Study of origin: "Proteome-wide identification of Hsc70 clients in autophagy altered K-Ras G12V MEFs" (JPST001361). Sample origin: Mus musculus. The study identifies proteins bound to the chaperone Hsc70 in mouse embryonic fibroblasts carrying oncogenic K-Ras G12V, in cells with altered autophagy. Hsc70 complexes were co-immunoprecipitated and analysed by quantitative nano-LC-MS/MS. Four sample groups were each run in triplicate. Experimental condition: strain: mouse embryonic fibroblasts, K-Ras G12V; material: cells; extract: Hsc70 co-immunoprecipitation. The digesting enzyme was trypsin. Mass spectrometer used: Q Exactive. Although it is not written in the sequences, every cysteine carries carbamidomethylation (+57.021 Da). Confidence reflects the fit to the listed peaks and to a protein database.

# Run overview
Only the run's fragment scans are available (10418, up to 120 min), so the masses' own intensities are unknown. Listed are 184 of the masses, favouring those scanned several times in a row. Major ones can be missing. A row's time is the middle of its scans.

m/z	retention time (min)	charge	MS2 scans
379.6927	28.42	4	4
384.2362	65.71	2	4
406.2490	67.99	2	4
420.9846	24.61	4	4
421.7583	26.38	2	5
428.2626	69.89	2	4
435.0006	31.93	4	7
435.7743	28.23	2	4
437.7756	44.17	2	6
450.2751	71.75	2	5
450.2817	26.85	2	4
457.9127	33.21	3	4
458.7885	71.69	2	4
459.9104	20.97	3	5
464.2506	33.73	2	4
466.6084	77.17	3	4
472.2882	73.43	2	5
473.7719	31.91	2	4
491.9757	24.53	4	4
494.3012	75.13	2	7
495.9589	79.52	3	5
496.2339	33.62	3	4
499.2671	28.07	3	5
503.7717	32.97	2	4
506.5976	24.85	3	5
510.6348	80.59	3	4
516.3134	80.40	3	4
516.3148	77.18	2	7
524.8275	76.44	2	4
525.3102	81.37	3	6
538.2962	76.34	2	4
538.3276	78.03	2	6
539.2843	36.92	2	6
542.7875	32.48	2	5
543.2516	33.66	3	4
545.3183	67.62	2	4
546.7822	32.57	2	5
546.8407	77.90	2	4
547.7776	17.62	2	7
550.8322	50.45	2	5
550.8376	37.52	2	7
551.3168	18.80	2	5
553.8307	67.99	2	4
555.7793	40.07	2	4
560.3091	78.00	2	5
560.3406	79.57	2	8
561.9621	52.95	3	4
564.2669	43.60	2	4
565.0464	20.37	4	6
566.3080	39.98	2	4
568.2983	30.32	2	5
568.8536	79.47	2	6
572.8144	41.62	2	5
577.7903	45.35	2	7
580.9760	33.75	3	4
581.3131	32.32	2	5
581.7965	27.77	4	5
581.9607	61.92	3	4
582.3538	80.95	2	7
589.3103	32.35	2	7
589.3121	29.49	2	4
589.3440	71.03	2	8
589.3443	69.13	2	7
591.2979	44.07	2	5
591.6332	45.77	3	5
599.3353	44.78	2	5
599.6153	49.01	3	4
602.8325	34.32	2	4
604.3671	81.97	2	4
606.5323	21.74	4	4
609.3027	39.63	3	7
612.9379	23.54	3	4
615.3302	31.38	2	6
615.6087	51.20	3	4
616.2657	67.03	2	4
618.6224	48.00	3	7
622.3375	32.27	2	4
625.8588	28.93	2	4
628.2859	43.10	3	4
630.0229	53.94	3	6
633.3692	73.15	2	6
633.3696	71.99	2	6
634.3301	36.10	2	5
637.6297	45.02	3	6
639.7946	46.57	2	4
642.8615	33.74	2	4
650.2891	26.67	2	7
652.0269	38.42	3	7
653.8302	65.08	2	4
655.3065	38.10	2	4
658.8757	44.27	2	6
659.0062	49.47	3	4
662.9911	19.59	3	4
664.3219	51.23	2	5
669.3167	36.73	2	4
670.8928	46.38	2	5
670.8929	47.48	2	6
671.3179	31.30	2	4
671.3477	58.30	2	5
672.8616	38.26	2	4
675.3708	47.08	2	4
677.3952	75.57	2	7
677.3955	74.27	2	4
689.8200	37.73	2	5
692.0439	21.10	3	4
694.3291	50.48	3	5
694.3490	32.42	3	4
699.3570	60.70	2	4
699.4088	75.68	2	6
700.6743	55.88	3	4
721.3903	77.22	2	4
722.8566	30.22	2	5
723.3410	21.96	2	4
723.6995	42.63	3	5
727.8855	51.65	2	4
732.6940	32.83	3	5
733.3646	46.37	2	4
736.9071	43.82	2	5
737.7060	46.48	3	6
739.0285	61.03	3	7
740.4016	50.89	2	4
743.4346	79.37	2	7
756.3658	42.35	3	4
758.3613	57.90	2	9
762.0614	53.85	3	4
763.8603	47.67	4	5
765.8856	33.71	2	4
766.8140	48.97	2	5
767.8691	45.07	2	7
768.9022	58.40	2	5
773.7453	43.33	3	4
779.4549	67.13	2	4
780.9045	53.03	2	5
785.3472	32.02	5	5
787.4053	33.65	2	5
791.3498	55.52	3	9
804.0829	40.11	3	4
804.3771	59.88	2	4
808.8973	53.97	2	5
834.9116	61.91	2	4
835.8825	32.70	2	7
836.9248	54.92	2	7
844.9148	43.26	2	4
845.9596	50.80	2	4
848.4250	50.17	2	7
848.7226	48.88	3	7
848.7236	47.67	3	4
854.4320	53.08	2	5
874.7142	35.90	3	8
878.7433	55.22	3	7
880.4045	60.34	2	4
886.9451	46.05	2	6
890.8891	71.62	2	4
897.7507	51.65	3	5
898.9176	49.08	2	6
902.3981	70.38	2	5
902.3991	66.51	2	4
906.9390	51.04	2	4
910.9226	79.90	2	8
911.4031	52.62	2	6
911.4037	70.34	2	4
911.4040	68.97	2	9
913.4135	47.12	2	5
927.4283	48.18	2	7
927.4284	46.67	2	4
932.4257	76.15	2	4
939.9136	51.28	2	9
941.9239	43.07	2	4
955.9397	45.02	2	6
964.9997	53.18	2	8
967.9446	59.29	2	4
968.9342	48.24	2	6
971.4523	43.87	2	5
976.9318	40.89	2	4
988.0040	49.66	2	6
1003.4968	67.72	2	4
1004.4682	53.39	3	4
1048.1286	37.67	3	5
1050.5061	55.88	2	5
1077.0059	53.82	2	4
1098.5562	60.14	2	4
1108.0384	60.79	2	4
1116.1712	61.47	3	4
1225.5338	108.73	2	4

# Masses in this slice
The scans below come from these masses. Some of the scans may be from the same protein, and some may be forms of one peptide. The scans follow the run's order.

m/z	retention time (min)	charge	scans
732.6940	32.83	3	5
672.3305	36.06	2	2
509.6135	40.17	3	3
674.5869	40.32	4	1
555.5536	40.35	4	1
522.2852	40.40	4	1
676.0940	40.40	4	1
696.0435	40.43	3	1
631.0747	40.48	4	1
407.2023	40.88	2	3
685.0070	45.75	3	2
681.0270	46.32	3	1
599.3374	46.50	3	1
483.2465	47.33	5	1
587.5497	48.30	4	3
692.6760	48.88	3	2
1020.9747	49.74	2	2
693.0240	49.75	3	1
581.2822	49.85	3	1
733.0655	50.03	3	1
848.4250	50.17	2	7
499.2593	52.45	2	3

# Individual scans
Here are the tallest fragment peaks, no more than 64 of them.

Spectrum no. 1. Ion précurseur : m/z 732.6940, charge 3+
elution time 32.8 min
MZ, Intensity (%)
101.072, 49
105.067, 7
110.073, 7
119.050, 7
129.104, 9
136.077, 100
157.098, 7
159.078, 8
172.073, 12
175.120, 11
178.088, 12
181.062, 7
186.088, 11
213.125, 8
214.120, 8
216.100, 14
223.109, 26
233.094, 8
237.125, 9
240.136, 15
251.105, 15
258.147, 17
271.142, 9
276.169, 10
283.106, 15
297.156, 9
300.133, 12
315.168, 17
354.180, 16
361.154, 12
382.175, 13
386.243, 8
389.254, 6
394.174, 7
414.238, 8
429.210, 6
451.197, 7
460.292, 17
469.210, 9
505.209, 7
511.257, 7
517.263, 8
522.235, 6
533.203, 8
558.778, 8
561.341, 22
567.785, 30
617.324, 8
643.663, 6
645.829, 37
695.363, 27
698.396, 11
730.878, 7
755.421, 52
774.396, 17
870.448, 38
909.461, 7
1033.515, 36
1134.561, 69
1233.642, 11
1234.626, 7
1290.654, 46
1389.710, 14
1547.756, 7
Hits: no peptide assigned

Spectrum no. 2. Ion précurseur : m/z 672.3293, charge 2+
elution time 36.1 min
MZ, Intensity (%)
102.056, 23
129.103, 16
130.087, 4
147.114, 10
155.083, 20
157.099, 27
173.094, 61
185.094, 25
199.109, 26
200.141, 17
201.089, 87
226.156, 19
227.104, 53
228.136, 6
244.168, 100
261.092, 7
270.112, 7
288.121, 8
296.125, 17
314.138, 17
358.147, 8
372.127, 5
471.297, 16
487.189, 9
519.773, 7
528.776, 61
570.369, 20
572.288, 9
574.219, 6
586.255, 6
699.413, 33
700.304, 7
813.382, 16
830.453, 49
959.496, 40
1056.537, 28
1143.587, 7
Hits: {"AESPEMEVNLPK": "firm, 99%"}
Protein: AHNAK nucleoprotein (Ahnak, E9Q616)
Peak labels: y1 147.114, y2 244.168, y4 471.297, y5 570.369, y6 699.413, y7 830.453, y8 959.496, y9 1056.537, y9^2 528.776, y10 1143.587, y10^2 572.288, b2 201.089, b3 288.121, y1-H2O 129.103, y1-NH3 130.087, y2-H2O 226.156, y9-H2O^2 519.773, b3-H2O 270.112, a2 173.094, int. SP-CO 157.099, int. SP 185.094, int. PE-CO 199.109, int. NL-CO 200.141, int. PE 227.104, int. NL 228.136, int. EM 261.092, int. ESP-H2O 296.125, int. ESP 314.138, int. PEM 358.147, int. PEME 487.189, int. PEMEV 586.255, int. PEMEVN 700.304, imm. E 102.056

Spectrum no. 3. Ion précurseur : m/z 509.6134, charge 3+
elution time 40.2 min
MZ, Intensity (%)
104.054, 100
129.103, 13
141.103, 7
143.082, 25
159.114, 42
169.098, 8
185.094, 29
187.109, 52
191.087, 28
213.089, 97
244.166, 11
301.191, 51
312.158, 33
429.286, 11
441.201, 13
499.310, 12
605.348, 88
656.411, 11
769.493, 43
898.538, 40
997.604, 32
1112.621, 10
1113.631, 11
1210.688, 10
Hits: {"VSMPDVELNLKGPK": "firm, 99%"}
Protein: AHNAK nucleoprotein (Ahnak, E9Q616)
Peak labels: y2 244.166, y3 301.191, y4 429.286, y6 656.411, y7 769.493, y8 898.538, y9 997.604, y9^2 499.310, y10 1112.621, y11^2 605.348, b2 187.109, y1-H2O 129.103, b2-H2O 169.098, a2 159.114, int. PD-CO 185.094, int. PD 213.089, int. PDV 312.158, int. PDVE 441.201, imm. M 104.054, y10+i 1113.631

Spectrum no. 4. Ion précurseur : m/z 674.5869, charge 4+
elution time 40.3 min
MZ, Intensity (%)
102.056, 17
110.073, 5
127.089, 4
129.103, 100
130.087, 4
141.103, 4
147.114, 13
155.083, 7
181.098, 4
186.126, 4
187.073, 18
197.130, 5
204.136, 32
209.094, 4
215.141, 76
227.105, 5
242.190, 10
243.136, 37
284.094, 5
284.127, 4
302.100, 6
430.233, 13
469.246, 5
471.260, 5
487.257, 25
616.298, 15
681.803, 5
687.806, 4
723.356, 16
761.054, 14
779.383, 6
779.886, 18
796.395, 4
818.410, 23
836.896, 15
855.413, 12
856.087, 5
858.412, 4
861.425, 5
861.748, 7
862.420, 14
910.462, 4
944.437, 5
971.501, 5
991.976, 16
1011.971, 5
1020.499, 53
Hits: {"LEGDLKGPNVDMSRPDIEIEGPEGK": "firm, 99%"}
Protein: AHNAK nucleoprotein (Ahnak, E9Q616)
Peak labels: y1 147.114, y2 204.136, y4 430.233, y5 487.257, y6 616.298, y8 858.412, y9 971.501, y14^2 779.383, y15^2 836.896, y18^2 991.976, y19^2 1020.499, y20^3 723.356, y21^3 761.054, y23^3 818.410, y24^3 861.425, b2 243.136, y1-H2O 129.103, y1-NH3 130.087, y2-H2O 186.126, y5-H2O 469.246, y19-NH3^2 1011.971, b15-H2O^2 796.395, b17-H2O^2 910.462, a2 215.141, int. GP-CO 127.089, int. GP 155.083, int. EG 187.073, int. PE-H2O 209.094, int. PE 227.105, int. LK 242.190, int. EGP 284.127, int. EGD 302.100, imm. E 102.056

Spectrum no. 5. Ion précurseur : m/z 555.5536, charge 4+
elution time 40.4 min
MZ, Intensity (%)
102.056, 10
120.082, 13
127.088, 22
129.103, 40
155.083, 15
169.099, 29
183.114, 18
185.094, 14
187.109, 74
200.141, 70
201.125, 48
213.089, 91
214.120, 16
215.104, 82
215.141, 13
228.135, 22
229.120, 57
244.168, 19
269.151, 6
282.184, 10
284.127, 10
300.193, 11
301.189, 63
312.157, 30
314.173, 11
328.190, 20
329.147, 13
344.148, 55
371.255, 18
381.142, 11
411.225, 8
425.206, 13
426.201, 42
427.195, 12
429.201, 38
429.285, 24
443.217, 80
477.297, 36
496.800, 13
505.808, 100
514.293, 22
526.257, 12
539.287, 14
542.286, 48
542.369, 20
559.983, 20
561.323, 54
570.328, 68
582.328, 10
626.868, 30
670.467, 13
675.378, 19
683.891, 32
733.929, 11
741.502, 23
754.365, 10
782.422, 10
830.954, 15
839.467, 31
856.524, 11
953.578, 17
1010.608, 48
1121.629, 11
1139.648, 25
Hits: {"VDIDVPDVNIEGPDAKLKGPK": "firm, 98%"}
Protein: AHNAK nucleoprotein (Ahnak, E9Q616)
Peak labels: y2 244.168, y3 301.189, y4 429.285, y5 542.369, y6 670.467, y7 741.502, y7^2 371.255, y8 856.524, y9 953.578, y9^2 477.297, y10 1010.608, y10^2 505.808, y11 1139.648, y11^2 570.328, y12^2 626.868, y13^2 683.891, y16^2 839.467, y16^3 559.983, b2 215.104, b3 328.190, b4 443.217, b5 542.286, b7 754.365, y1-H2O 129.103, y10-H2O^2 496.800, y11-H2O 1121.629, y11-H2O^2 561.323, y13-NH3^2 675.378, y15-NH3^2 782.422, y16-NH3^2 830.954, b4-H2O 425.206, a2 187.109, a3 300.193, a5 514.293, int. GP-CO 127.088, int. GP 155.083, int. PD-CO 185.094, int. AK 200.141, int. DI-CO 201.125, int. PD 213.089, int. VN 214.120, int. NI 228.135, int. DI 229.120, int. EGP 284.127, int. DVP 312.157, int. DVN 329.147, int. DID 344.148, int. VPDV 411.225, int. PDVN 426.201, int. PDVNI 539.287, imm. E 102.056

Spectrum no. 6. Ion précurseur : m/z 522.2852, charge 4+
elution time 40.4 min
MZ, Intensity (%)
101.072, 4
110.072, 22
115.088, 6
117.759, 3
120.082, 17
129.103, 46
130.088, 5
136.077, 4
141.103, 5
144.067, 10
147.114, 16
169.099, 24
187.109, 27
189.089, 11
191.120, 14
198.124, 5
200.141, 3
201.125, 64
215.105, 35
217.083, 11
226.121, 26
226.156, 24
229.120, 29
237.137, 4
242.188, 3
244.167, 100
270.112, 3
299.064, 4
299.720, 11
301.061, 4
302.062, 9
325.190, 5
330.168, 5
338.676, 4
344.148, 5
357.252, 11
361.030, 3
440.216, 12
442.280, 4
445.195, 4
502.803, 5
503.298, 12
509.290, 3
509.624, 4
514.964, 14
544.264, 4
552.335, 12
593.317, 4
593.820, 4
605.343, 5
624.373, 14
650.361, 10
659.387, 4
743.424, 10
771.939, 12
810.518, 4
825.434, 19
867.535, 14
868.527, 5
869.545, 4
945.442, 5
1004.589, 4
Hits: {"VDIDTPQVDVHGPDLKIPK": "firm, 99%"}
Protein: AHNAK nucleoprotein (Ahnak, E9Q616)
Peak labels: y1 147.114, y2 244.167, y3 357.252, y5^2 299.720, y7 810.518, y8 867.535, y9 1004.589, y9^2 502.803, y10^2 552.335, y12^2 659.387, y14^2 771.939, y14^3 514.964, b2 215.105, b5 544.264, y1-H2O 129.103, y1-NH3 130.088, y2-H2O 226.156, a2 187.109, int. GPD 270.112, int. PQV 325.190, int. IDT 330.168, int. DID 344.148, int. PQVD 440.216, int. DIDT 445.195, imm. Q 101.072, imm. H 110.072

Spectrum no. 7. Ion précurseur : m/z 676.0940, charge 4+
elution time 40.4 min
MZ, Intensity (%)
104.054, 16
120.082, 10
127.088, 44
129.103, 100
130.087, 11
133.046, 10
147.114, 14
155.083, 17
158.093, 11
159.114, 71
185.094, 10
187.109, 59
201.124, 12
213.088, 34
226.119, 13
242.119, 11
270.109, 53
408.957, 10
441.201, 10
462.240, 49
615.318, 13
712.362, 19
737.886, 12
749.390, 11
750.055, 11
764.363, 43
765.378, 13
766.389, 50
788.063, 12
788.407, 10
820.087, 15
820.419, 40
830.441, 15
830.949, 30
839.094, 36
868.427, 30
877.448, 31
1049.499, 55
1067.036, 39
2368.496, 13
Hits: {"VSGPDLDMNLKGPSLKGDLGASSPSMK": "good, 90%"}
Protein: AHNAK nucleoprotein (Ahnak, E9Q616)
Peak labels: y1 147.114, y4 462.240, y8 764.363, y9 877.448, y11 1049.499, y15^2 737.886, y16^2 766.389, y17^2 830.441, y21^2 1067.036, y22^3 749.390, y24^3 820.087, y24^4 615.318, y25^3 839.094, b2 187.109, y1-H2O 129.103, y1-NH3 130.087, b3-H2O 226.119, a2 159.114, int. GP-CO 127.088, int. GP 155.083, int. PS 185.094, int. SL 201.124, int. PD 213.088, int. GPD 270.109, int. PDLD 441.201, imm. M 104.054, y24^3+i 820.419, y17^2+i 830.949

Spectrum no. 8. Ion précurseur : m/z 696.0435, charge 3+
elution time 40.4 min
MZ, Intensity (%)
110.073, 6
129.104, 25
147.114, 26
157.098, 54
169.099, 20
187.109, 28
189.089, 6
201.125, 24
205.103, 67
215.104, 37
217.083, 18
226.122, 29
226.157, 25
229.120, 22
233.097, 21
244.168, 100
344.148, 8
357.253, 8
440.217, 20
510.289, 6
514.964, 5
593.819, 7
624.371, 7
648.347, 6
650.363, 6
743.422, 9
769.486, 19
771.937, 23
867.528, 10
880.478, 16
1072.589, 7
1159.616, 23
The same neutral mass as scan 6, at another charge and at about the same time. Shared peaks include scan 6's b2, y1, y2, y3 and y14^2.
Hits: {"VDIDTPQVDVHGPDLKIPK": "good, 90%"}
Protein: AHNAK nucleoprotein (Ahnak, E9Q616)
Peak labels: y1 147.114, y2 244.168, y3 357.253, y14^2 771.937, b2 215.104, y1-H2O 129.104, y2-H2O 226.157, a2 187.109, int. DID 344.148, int. PQVD 440.217, imm. H 110.073

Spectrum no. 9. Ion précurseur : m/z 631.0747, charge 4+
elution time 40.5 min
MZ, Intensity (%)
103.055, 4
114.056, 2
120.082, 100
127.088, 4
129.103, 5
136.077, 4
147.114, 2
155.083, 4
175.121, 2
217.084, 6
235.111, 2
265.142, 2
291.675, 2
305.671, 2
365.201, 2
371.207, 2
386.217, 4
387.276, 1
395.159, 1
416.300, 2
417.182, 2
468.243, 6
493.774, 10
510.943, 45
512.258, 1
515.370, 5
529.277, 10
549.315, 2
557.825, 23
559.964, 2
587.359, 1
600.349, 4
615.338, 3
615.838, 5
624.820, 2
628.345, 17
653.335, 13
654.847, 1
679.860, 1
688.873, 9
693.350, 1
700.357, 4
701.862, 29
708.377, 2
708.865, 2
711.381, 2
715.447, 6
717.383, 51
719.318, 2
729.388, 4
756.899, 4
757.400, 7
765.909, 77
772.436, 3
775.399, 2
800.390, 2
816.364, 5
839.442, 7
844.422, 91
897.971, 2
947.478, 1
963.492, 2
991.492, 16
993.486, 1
Hits: {"AFPFHLMFDSNMVVLQLGEGLR": "tentative, 60%"}
Protein: Guanylate cyclase soluble subunit alpha-2 (Gucy1a2, F8VQK3), if the peptide is right
Peak labels: y1 175.121, y7 772.436, y14^2 765.909, y15^2 839.442, b7 844.422, b8 991.492, y14-H2O^2 756.899, y14-NH3^2 757.400, a8 963.492, imm. F 120.082

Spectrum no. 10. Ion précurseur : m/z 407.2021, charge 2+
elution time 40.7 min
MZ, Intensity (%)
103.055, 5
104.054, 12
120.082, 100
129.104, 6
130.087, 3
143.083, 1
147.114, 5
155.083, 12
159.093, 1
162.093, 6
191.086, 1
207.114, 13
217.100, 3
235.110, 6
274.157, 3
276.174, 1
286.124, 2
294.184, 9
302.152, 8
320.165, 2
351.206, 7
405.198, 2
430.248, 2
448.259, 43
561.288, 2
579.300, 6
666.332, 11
Hits: {"FSMPGFK": "firm, 99%"}
Protein: AHNAK nucleoprotein (Ahnak, E9Q616)
Peak labels: y1 147.114, y2 294.184, y3 351.206, y4 448.259, y5 579.300, y6 666.332, b2 235.110, y1-H2O 129.104, y1-NH3 130.087, y2-H2O 276.174, y4-H2O 430.248, b2-H2O 217.100, a2 207.114, int. PG 155.083, int. MPG 286.124, int. PGF 302.152, imm. M 104.054, imm. F 120.082

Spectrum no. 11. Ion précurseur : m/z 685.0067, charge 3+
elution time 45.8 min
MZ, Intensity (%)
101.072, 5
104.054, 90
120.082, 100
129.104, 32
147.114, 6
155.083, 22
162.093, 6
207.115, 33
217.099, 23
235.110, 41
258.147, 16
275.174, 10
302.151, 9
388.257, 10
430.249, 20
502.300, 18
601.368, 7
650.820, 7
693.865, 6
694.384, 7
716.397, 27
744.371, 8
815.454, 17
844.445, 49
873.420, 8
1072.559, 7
Hits: {"FSMPGFKGEGAEVDVNLQK": "firm, 99%"}
Protein: AHNAK nucleoprotein (Ahnak, E9Q616)
Peak labels: y1 147.114, y2 275.174, y3 388.257, y4 502.300, y5 601.368, y6 716.397, y7 815.454, y10 1072.559, y13^2 693.865, y16^2 844.445, b2 235.110, y1-H2O 129.104, y2-NH3 258.147, b2-H2O 217.099, a2 207.115, int. PG 155.083, int. PGF 302.151, int. PGFK 430.249, imm. Q 101.072, imm. M 104.054, imm. F 120.082

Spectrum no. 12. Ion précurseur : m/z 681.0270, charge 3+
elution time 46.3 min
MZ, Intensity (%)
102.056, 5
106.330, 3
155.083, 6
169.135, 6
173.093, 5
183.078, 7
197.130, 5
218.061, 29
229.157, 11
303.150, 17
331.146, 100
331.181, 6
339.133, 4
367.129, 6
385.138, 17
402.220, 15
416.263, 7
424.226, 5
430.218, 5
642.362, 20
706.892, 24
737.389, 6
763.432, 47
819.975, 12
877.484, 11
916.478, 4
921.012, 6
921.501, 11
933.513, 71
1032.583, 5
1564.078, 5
Hits: {"EASDLLEQNRLLQDQLR": "good, 90%"}
Protein: Myosin phosphatase Rho-interacting protein (Mprip, P97434)
Peak labels: y3 416.263, y10^2 642.362, y11^2 706.892, y12^2 763.432, y13^2 819.975, y14^2 877.484, y15^2 921.012, b2-H2O 183.078, b4-H2O 385.138, a1 102.056, a2 173.093

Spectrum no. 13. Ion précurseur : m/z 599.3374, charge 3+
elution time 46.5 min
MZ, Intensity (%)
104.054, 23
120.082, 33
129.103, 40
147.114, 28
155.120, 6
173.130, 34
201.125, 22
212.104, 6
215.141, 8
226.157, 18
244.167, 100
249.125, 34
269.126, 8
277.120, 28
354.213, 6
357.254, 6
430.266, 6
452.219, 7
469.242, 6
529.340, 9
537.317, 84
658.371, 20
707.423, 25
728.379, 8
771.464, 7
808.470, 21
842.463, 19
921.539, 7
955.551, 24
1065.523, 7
Hits: {"LSGPNLKMPSLEVSVPK": "firm, 99%"}
Protein: AHNAK nucleoprotein (Ahnak, E9Q616)
Peak labels: y1 147.114, y2 244.167, y4 430.266, y5 529.340, y6 658.371, y7 771.464, y9 955.551, b2 201.125, b5 469.242, y1-H2O 129.103, y2-H2O 226.157, b5-NH3 452.219, a2 173.130, int. PN 212.104, int. GPN 269.126, imm. M 104.054

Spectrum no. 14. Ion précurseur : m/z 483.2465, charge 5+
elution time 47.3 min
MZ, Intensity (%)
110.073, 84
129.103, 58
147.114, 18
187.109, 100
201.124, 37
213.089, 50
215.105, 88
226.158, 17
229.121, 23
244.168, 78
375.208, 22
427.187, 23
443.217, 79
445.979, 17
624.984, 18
Hits: {"VDIDVPDVDVHGPDWHLKMPK": "good, 90%"}
Protein: AHNAK nucleoprotein (Ahnak, E9Q616)
Peak labels: y1 147.114, y2 244.168, y3 375.208, b2 215.105, b4 443.217, y1-H2O 129.103, y2-H2O 226.158, a2 187.109, int. DI-CO 201.124, int. PD 213.089, int. DI 229.121, int. DVPD 427.187, imm. H 110.073

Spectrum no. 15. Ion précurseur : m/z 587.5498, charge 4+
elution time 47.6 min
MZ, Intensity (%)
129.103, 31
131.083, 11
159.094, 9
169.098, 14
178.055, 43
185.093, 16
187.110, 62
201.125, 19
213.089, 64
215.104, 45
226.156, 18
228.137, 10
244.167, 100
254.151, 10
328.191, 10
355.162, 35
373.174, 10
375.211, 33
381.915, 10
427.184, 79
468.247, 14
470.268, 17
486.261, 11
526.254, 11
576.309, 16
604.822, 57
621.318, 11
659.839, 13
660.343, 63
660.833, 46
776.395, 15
Hits: {"VDISAPDVDVQGPDWHLKMPK": "good, 90%"}
Protein: AHNAK nucleoprotein (Ahnak, E9Q616)
Peak labels: y2 244.167, y3 375.211, y7^2 470.268, y9^2 576.309, y10^2 604.822, y16^3 621.318, b2 215.104, b3 328.191, b5 486.261, y1-H2O 129.103, y2-H2O 226.156, y11-H2O^2 659.839, y11-NH3^2 660.343, b5-H2O 468.247, a2 187.110, int. AP 169.098, int. PD-CO 185.093, int. IS 201.125, int. PD 213.089, int. VQ 228.137, int. PDVD 427.184, int. PDVDV 526.254, imm. W 159.094

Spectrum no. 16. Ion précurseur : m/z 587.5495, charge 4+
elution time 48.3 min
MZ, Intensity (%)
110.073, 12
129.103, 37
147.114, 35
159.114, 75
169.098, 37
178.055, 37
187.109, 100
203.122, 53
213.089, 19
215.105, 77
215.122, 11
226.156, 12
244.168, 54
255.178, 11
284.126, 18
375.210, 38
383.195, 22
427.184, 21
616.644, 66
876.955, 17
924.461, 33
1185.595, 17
Hits: {"VDVSVPDVDVHGPDWNLKMPK": "good, 90%"}
Protein: AHNAK nucleoprotein (Ahnak, E9Q616)
Peak labels: y1 147.114, y2 244.168, y3 375.210, y16^2 924.461, y16^3 616.644, b2 215.105, y1-H2O 129.103, y2-H2O 226.156, b4-H2O 383.195, a2 187.109, int. PD 213.089, int. PDVD 427.184, imm. H 110.073

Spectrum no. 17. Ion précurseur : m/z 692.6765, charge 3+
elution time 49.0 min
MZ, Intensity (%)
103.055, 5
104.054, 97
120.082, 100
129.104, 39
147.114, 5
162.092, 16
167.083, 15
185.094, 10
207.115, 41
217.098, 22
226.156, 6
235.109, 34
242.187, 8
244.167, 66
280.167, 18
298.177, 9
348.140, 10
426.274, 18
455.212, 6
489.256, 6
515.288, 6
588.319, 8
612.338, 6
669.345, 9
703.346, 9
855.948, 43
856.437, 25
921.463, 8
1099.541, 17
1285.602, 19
Hits: {"FSMPSLKGEGPELDVNMPK": "firm, 99%"}
Protein: AHNAK nucleoprotein (Ahnak, E9Q616)
Peak labels: y1 147.114, y2 244.167, y4 489.256, y5 588.319, y6 703.346, y10 1099.541, y12 1285.602, y16^2 855.948, y17^2 921.463, b2 235.109, y1-H2O 129.104, y2-H2O 226.156, b2-H2O 217.098, b3-H2O 348.140, a2 207.115, int. PS-H2O 167.083, int. PS 185.094, int. LK 242.187, int. PSL-H2O 280.167, int. PSL 298.177, int. PSLK 426.274, int. PELD 455.212, int. PSLKGE 612.338, imm. M 104.054, imm. F 120.082

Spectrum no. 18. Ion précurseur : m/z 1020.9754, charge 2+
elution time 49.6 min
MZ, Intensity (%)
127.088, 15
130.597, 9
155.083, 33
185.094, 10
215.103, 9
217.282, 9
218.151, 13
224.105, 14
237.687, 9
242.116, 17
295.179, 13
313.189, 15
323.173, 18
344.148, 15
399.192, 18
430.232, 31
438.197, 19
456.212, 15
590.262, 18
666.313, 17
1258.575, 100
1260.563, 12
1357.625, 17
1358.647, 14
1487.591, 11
Hits: {"GPSVDVEVPDVDLECPDAK": "good, 90%"}
Protein: AHNAK nucleoprotein (Ahnak, E9Q616)
Peak labels: y2 218.151, y4 430.232, y5 590.262, y11 1258.575, y12 1357.625, b2 155.083, b3 242.116, b5 456.212, b3-H2O 224.105, b4-H2O 323.173, b5-H2O 438.197, b7-H2O 666.313, a2 127.088, int. PS 185.094, int. VD 215.103, int. DVE 344.148, int. PSVD 399.192

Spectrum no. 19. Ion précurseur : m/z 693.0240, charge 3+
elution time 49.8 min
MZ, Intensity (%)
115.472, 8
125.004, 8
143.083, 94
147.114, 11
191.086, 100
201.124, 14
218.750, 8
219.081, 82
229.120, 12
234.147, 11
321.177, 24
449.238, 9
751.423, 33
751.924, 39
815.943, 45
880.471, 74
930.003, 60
Hits: {"SMVEEGTGLRLLEAAAQSSK": "good, 90%"}
Protein: Plectin (Plec, Q9QXS1)
Peak labels: y1 147.114, y2 234.147, y3 321.177, y4 449.238, y15^2 751.423, y16^2 815.943, y17^2 880.471, y18^2 930.003, b2 219.081, a2 191.086, int. AA 143.083, int. VE-CO 201.124, int. VE 229.120, y15^2+i 751.924

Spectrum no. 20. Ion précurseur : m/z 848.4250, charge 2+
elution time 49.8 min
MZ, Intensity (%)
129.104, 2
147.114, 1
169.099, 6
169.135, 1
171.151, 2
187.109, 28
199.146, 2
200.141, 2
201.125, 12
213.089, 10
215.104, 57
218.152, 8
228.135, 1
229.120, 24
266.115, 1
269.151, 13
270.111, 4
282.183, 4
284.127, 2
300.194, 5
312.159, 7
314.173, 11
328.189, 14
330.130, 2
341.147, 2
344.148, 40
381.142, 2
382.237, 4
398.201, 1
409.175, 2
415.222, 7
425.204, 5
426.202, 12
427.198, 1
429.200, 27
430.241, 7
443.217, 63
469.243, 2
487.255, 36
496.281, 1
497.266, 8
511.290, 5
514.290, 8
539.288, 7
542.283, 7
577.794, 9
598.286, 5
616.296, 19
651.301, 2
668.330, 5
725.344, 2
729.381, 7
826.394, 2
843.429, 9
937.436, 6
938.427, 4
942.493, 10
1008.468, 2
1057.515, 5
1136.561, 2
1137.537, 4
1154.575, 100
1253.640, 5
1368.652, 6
Relative to scan 5, the neutral mass is about 523.35 Da lighter. Recurring here: scan 5's b2, b3, b4 and b5. Shifted by that mass, divided by the ion's charge: scan 5's y6 to 147.114 (y1 here), y7 to 218.152 (y2 here), y10 to 487.255 (y5 here), y11 to 616.296 (y6 here), y16^2 to 577.794 (y11^2 here).
Hits: {"VDIDVPDVNIEGPDAK": "firm, 98%"}
Protein: AHNAK nucleoprotein (Ahnak, E9Q616)
Peak labels: y1 147.114, y2 218.152, y5 487.255, y6 616.296, y7 729.381, y8 843.429, y9 942.493, y10 1057.515, y11 1154.575, y11^2 577.794, y12 1253.640, b2 215.104, b3 328.189, b4 443.217, b5 542.283, y1-H2O 129.104, y2-H2O 200.141, y2-NH3 201.125, y5-H2O 469.243, y6-H2O 598.286, y8-NH3 826.394, y11-H2O 1136.561, y11-NH3 1137.537, b4-H2O 425.204, a2 187.109, a3 300.194, a4 415.222, a5 514.290, int. PD 213.089, int. NI 228.135, int. DI 229.120, int. EGP-H2O 266.115, int. GPD 270.111, int. EGP 284.127, int. DVP 312.159, int. GPDA 341.147, int. DID 344.148, int. PDVN 426.202, int. PDVNI 539.288, int. PDVNIE 668.330

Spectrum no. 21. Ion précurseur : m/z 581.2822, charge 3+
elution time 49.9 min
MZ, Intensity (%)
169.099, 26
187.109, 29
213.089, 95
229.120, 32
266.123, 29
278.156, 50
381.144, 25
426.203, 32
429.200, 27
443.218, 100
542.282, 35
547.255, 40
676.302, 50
Hits: {"VDIDVPDVNVEGPDMK": "good, 90%"}
Protein: AHNAK nucleoprotein (Ahnak, E9Q616)
Peak labels: y2 278.156, y5 547.255, y6 676.302, b4 443.218, b5 542.282, a2 187.109, int. PD 213.089, int. DI 229.120, int. PDVN 426.203

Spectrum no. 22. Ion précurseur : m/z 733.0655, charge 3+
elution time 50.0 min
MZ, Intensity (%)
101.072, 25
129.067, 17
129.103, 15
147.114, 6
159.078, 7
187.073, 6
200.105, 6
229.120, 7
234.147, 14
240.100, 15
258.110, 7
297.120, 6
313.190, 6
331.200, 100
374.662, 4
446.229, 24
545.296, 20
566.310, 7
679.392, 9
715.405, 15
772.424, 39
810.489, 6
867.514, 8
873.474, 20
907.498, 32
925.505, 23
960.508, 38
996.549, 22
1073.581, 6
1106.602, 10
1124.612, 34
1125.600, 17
Hits: {"EQGLRLLDAQLSTGGIVDPSK": "firm, 99%"}
Protein: Plectin (Plec, Q9QXS1)
Peak labels: y1 147.114, y2 234.147, y3 331.200, y4 446.229, y5 545.296, y7 715.405, y8 772.424, y9 873.474, y10 960.508, y11 1073.581, b2 258.110, b7 810.489, b9 996.549, b10 1124.612, y1-H2O 129.103, y3-H2O 313.190, b2-H2O 240.100, b3-H2O 297.120, b5-H2O 566.310, b6-H2O 679.392, b8-H2O 907.498, b10-H2O 1106.602, int. TG 159.078, int. DA 187.073, int. AQ 200.105, int. LD 229.120, imm. Q 101.072

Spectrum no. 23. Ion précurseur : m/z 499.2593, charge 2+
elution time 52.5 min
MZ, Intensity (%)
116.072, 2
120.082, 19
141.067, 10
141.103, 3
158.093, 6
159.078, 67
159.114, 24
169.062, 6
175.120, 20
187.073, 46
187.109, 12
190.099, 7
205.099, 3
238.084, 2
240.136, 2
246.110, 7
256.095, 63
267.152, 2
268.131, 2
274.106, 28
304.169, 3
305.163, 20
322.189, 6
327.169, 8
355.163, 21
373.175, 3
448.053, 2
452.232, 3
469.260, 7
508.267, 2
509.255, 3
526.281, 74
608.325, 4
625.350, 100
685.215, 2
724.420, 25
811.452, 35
Hits: {"DASVVGFFR": "firm, 99%"}
Protein: Protein disulfide-isomerase A3 (Pdia3, P27773)
Peak labels: y1 175.120, y2 322.189, y3 469.260, y4 526.281, y5 625.350, y6 724.420, y7 811.452, b2 187.073, b3 274.106, b4 373.175, y1-NH3 158.093, y2-NH3 305.163, y3-NH3 452.232, y4-H2O 508.267, y4-NH3 509.255, y5-NH3 608.325, b2-H2O 169.062, b3-H2O 256.095, b4-H2O 355.163, a2 159.078, a3 246.110, int. SV-CO 159.114, int. SV 187.109, int. GF 205.099, int. VGF 304.169, imm. F 120.082

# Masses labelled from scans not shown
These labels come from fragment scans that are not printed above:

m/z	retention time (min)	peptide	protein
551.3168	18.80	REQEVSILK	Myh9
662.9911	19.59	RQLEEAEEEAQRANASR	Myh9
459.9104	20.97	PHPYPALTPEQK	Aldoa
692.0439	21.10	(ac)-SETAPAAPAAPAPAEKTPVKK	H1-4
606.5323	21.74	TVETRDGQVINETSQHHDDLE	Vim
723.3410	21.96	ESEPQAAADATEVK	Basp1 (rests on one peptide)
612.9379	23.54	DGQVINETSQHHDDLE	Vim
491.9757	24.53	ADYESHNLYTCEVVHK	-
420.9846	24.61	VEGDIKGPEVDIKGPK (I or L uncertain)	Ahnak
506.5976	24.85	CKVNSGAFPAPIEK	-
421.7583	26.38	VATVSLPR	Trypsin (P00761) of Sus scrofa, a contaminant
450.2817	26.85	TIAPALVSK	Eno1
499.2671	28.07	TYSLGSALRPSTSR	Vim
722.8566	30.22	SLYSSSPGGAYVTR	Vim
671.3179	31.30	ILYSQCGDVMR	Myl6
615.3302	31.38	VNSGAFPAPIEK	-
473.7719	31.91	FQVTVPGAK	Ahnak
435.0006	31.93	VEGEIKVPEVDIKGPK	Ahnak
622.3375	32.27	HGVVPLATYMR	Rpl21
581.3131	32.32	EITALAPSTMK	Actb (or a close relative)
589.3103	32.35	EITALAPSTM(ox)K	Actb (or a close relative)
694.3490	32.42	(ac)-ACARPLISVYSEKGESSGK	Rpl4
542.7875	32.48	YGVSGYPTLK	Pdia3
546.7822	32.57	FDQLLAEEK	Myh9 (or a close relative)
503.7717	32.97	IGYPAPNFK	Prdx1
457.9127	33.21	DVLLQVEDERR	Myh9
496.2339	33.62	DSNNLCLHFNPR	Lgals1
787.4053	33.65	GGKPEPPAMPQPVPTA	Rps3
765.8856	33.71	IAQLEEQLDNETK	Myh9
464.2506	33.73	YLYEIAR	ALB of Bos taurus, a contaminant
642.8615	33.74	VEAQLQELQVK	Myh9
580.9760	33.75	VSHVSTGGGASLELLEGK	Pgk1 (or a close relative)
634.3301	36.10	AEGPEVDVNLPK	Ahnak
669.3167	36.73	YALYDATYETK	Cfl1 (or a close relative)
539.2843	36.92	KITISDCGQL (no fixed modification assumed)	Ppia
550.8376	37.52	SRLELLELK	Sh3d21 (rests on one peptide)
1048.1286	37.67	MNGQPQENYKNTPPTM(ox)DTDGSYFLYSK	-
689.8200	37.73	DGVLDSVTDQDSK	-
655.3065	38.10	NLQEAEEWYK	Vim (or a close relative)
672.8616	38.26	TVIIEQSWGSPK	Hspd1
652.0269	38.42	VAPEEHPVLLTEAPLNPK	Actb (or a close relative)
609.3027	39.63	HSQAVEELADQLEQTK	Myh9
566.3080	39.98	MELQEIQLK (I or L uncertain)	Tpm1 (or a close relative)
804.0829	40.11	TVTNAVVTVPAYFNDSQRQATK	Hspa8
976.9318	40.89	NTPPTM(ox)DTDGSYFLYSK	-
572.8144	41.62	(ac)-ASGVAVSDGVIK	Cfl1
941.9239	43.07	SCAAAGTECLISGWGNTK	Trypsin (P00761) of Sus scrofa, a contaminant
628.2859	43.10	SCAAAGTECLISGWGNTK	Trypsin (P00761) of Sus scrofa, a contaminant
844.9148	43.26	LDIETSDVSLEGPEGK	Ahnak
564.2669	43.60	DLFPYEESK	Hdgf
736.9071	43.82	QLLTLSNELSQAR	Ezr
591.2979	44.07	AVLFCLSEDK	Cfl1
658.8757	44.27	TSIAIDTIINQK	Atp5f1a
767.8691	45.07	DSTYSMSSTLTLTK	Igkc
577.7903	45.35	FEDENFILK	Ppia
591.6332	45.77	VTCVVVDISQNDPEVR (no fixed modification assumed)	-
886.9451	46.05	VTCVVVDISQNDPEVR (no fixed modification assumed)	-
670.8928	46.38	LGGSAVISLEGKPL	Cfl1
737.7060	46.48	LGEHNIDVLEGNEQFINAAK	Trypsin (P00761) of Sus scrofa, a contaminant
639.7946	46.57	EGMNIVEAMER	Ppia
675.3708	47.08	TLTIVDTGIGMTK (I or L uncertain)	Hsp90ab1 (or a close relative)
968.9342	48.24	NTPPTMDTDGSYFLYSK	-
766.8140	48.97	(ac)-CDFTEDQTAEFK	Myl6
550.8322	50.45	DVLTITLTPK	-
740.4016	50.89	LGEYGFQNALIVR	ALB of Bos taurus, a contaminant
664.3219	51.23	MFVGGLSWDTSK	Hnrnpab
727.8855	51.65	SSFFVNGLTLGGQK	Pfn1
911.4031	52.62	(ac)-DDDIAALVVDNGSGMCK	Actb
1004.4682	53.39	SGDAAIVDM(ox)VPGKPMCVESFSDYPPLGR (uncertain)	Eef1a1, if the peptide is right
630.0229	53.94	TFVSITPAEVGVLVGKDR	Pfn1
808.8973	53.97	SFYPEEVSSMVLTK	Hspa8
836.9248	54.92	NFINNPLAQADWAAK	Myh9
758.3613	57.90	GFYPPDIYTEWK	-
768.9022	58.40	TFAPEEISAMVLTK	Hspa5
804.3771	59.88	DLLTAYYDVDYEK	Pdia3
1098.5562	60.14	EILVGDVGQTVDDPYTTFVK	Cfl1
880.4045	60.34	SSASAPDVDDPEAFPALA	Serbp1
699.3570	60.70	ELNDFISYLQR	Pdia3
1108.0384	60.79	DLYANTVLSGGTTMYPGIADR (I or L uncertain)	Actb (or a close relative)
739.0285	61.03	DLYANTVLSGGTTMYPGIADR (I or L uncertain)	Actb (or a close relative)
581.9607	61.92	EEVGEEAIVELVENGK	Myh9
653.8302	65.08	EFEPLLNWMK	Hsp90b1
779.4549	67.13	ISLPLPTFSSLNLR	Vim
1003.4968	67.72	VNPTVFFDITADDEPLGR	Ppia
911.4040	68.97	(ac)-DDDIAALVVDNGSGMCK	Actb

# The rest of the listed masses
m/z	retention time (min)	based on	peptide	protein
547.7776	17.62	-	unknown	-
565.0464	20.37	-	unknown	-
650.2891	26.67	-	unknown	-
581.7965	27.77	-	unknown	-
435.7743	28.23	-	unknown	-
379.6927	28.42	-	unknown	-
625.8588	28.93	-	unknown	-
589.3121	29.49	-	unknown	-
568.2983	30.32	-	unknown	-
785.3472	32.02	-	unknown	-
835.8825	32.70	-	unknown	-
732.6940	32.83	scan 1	unknown	-
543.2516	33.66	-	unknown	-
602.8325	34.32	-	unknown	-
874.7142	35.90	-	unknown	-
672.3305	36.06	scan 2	AESPEMEVNLPK	Ahnak
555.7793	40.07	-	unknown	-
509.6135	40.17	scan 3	VSMPDVELNLKGPK	Ahnak
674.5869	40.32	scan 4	LEGDLKGPNVDMSRPDIEIEGPEGK	Ahnak
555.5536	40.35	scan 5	VDIDVPDVNIEGPDAKLKGPK	Ahnak
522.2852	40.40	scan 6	VDIDTPQVDVHGPDLKIPK	Ahnak
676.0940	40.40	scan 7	VSGPDLDMNLKGPSLKGDLGASSPSMK	Ahnak
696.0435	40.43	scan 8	VDIDTPQVDVHGPDLKIPK	Ahnak
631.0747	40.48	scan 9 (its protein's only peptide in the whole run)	AFPFHLMFDSNMVVLQLGEGLR (uncertain)	Gucy1a2, if the peptide is right (rests on one peptide)
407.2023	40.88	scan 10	FSMPGFK	Ahnak
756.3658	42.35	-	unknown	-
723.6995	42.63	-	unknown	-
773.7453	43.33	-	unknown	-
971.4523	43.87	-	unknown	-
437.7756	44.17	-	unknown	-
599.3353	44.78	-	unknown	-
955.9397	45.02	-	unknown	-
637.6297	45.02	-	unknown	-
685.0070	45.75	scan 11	FSMPGFKGEGAEVDVNLQK	Ahnak
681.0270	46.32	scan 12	EASDLLEQNRLLQDQLR	Mprip
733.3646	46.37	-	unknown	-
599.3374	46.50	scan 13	LSGPNLKMPSLEVSVPK	Ahnak
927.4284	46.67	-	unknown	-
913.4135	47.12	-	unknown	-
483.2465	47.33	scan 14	VDIDVPDVDVHGPDWHLKMPK	Ahnak
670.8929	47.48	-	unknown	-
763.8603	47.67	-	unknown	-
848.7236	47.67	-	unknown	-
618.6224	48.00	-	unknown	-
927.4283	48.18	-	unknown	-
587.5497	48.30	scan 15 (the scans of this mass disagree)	VDISAPDVDVQGPDWHLKMPK	Ahnak
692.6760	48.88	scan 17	FSMPSLKGEGPELDVNMPK	Ahnak
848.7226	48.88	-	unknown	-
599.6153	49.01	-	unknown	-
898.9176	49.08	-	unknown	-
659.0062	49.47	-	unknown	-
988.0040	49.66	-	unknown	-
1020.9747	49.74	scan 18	GPSVDVEVPDVDLECPDAK	Ahnak
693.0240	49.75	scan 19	SMVEEGTGLRLLEAAAQSSK	Plec
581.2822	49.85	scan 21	VDIDVPDVNVEGPDMK	Ahnak
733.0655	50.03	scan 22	EQGLRLLDAQLSTGGIVDPSK	Plec
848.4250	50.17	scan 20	VDIDVPDVNIEGPDAK	Ahnak
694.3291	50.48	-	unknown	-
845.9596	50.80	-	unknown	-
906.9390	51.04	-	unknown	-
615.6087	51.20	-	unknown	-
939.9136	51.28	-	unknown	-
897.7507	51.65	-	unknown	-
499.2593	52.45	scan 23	DASVVGFFR	Pdia3
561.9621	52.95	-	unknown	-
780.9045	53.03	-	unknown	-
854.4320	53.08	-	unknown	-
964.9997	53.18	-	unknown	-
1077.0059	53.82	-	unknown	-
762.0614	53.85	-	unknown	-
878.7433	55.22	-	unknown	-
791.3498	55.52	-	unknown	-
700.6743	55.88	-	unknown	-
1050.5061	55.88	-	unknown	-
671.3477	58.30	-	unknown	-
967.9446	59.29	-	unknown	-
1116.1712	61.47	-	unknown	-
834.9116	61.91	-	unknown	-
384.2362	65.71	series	probably a PEG-type polymer or detergent, in a series 44.026 Da apart in neutral mass	-
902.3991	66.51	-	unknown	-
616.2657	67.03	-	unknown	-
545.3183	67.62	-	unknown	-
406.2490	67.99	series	probably a PEG-type polymer or detergent, in a series 44.026 Da apart in neutral mass	-
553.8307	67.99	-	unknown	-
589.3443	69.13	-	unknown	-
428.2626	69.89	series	probably a PEG-type polymer or detergent, in a series 44.026 Da apart in neutral mass	-
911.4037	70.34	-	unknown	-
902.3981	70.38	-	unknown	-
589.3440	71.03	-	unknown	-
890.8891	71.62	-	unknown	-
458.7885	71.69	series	probably a PEG-type polymer or detergent, in a series 44.026 Da apart in neutral mass	-
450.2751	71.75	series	probably a PEG-type polymer or detergent, in a series 44.026 Da apart in neutral mass	-
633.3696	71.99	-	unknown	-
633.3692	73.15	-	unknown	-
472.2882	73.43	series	probably a PEG-type polymer or detergent, in a series 44.026 Da apart in neutral mass	-
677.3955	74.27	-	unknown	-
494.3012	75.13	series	probably a PEG-type polymer or detergent, in a series 44.026 Da apart in neutral mass	-
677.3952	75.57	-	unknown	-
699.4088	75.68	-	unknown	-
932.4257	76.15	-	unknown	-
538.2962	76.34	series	probably a PEG-type polymer or detergent, in a series 44.026 Da apart in neutral mass	-
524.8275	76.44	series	probably a PEG-type polymer or detergent, in a series 44.026 Da apart in neutral mass	-
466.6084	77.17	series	probably a PEG-type polymer or detergent, in a series 44.026 Da apart in neutral mass	-
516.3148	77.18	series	probably a PEG-type polymer or detergent, in a series 44.026 Da apart in neutral mass	-
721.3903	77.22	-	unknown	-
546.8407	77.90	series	probably a PEG-type polymer or detergent, in a series 44.026 Da apart in neutral mass	-
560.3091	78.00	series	probably a PEG-type polymer or detergent, in a series 44.026 Da apart in neutral mass	-
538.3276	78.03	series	probably a PEG-type polymer or detergent, in a series 44.026 Da apart in neutral mass	-
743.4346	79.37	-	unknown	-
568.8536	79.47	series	probably a PEG-type polymer or detergent, in a series 44.026 Da apart in neutral mass	-
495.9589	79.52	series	probably a PEG-type polymer or detergent, in a series 44.026 Da apart in neutral mass	-
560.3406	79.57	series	probably a PEG-type polymer or detergent, in a series 44.026 Da apart in neutral mass	-
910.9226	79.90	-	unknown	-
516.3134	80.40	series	probably a PEG-type polymer or detergent, in a series 44.026 Da apart in neutral mass	-
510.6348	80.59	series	probably a PEG-type polymer or detergent, in a series 44.026 Da apart in neutral mass	-
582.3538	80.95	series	probably a PEG-type polymer or detergent, in a series 44.026 Da apart in neutral mass	-
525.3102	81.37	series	probably a PEG-type polymer or detergent, in a series 44.026 Da apart in neutral mass	-
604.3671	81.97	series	probably a PEG-type polymer or detergent, in a series 44.026 Da apart in neutral mass	-
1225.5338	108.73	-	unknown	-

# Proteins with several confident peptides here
- Scans 2, 3, 4, 5, 6, 7, 8, 10, 11, 13, 14, 15, 16, 17, 18, 20 and 21: 16 peptides of AHNAK nucleoprotein (Ahnak, E9Q616). These scans cover residues 732-750, 891-902, 979-999, 1005-1023, 1235-1255, 1261-1267, 1287-1307, 1637-1655, 1998-2016, 2395-2419, 2606-2626, 3143-3156, 4594-4609, 4677-4693 and 5077-5103 of its 5656 residues.
- Scans 19 and 22: 2 peptides of Plectin (Plec, Q9QXS1). These scans cover residues 3272-3292 and 4597-4616 of its 4691 residues.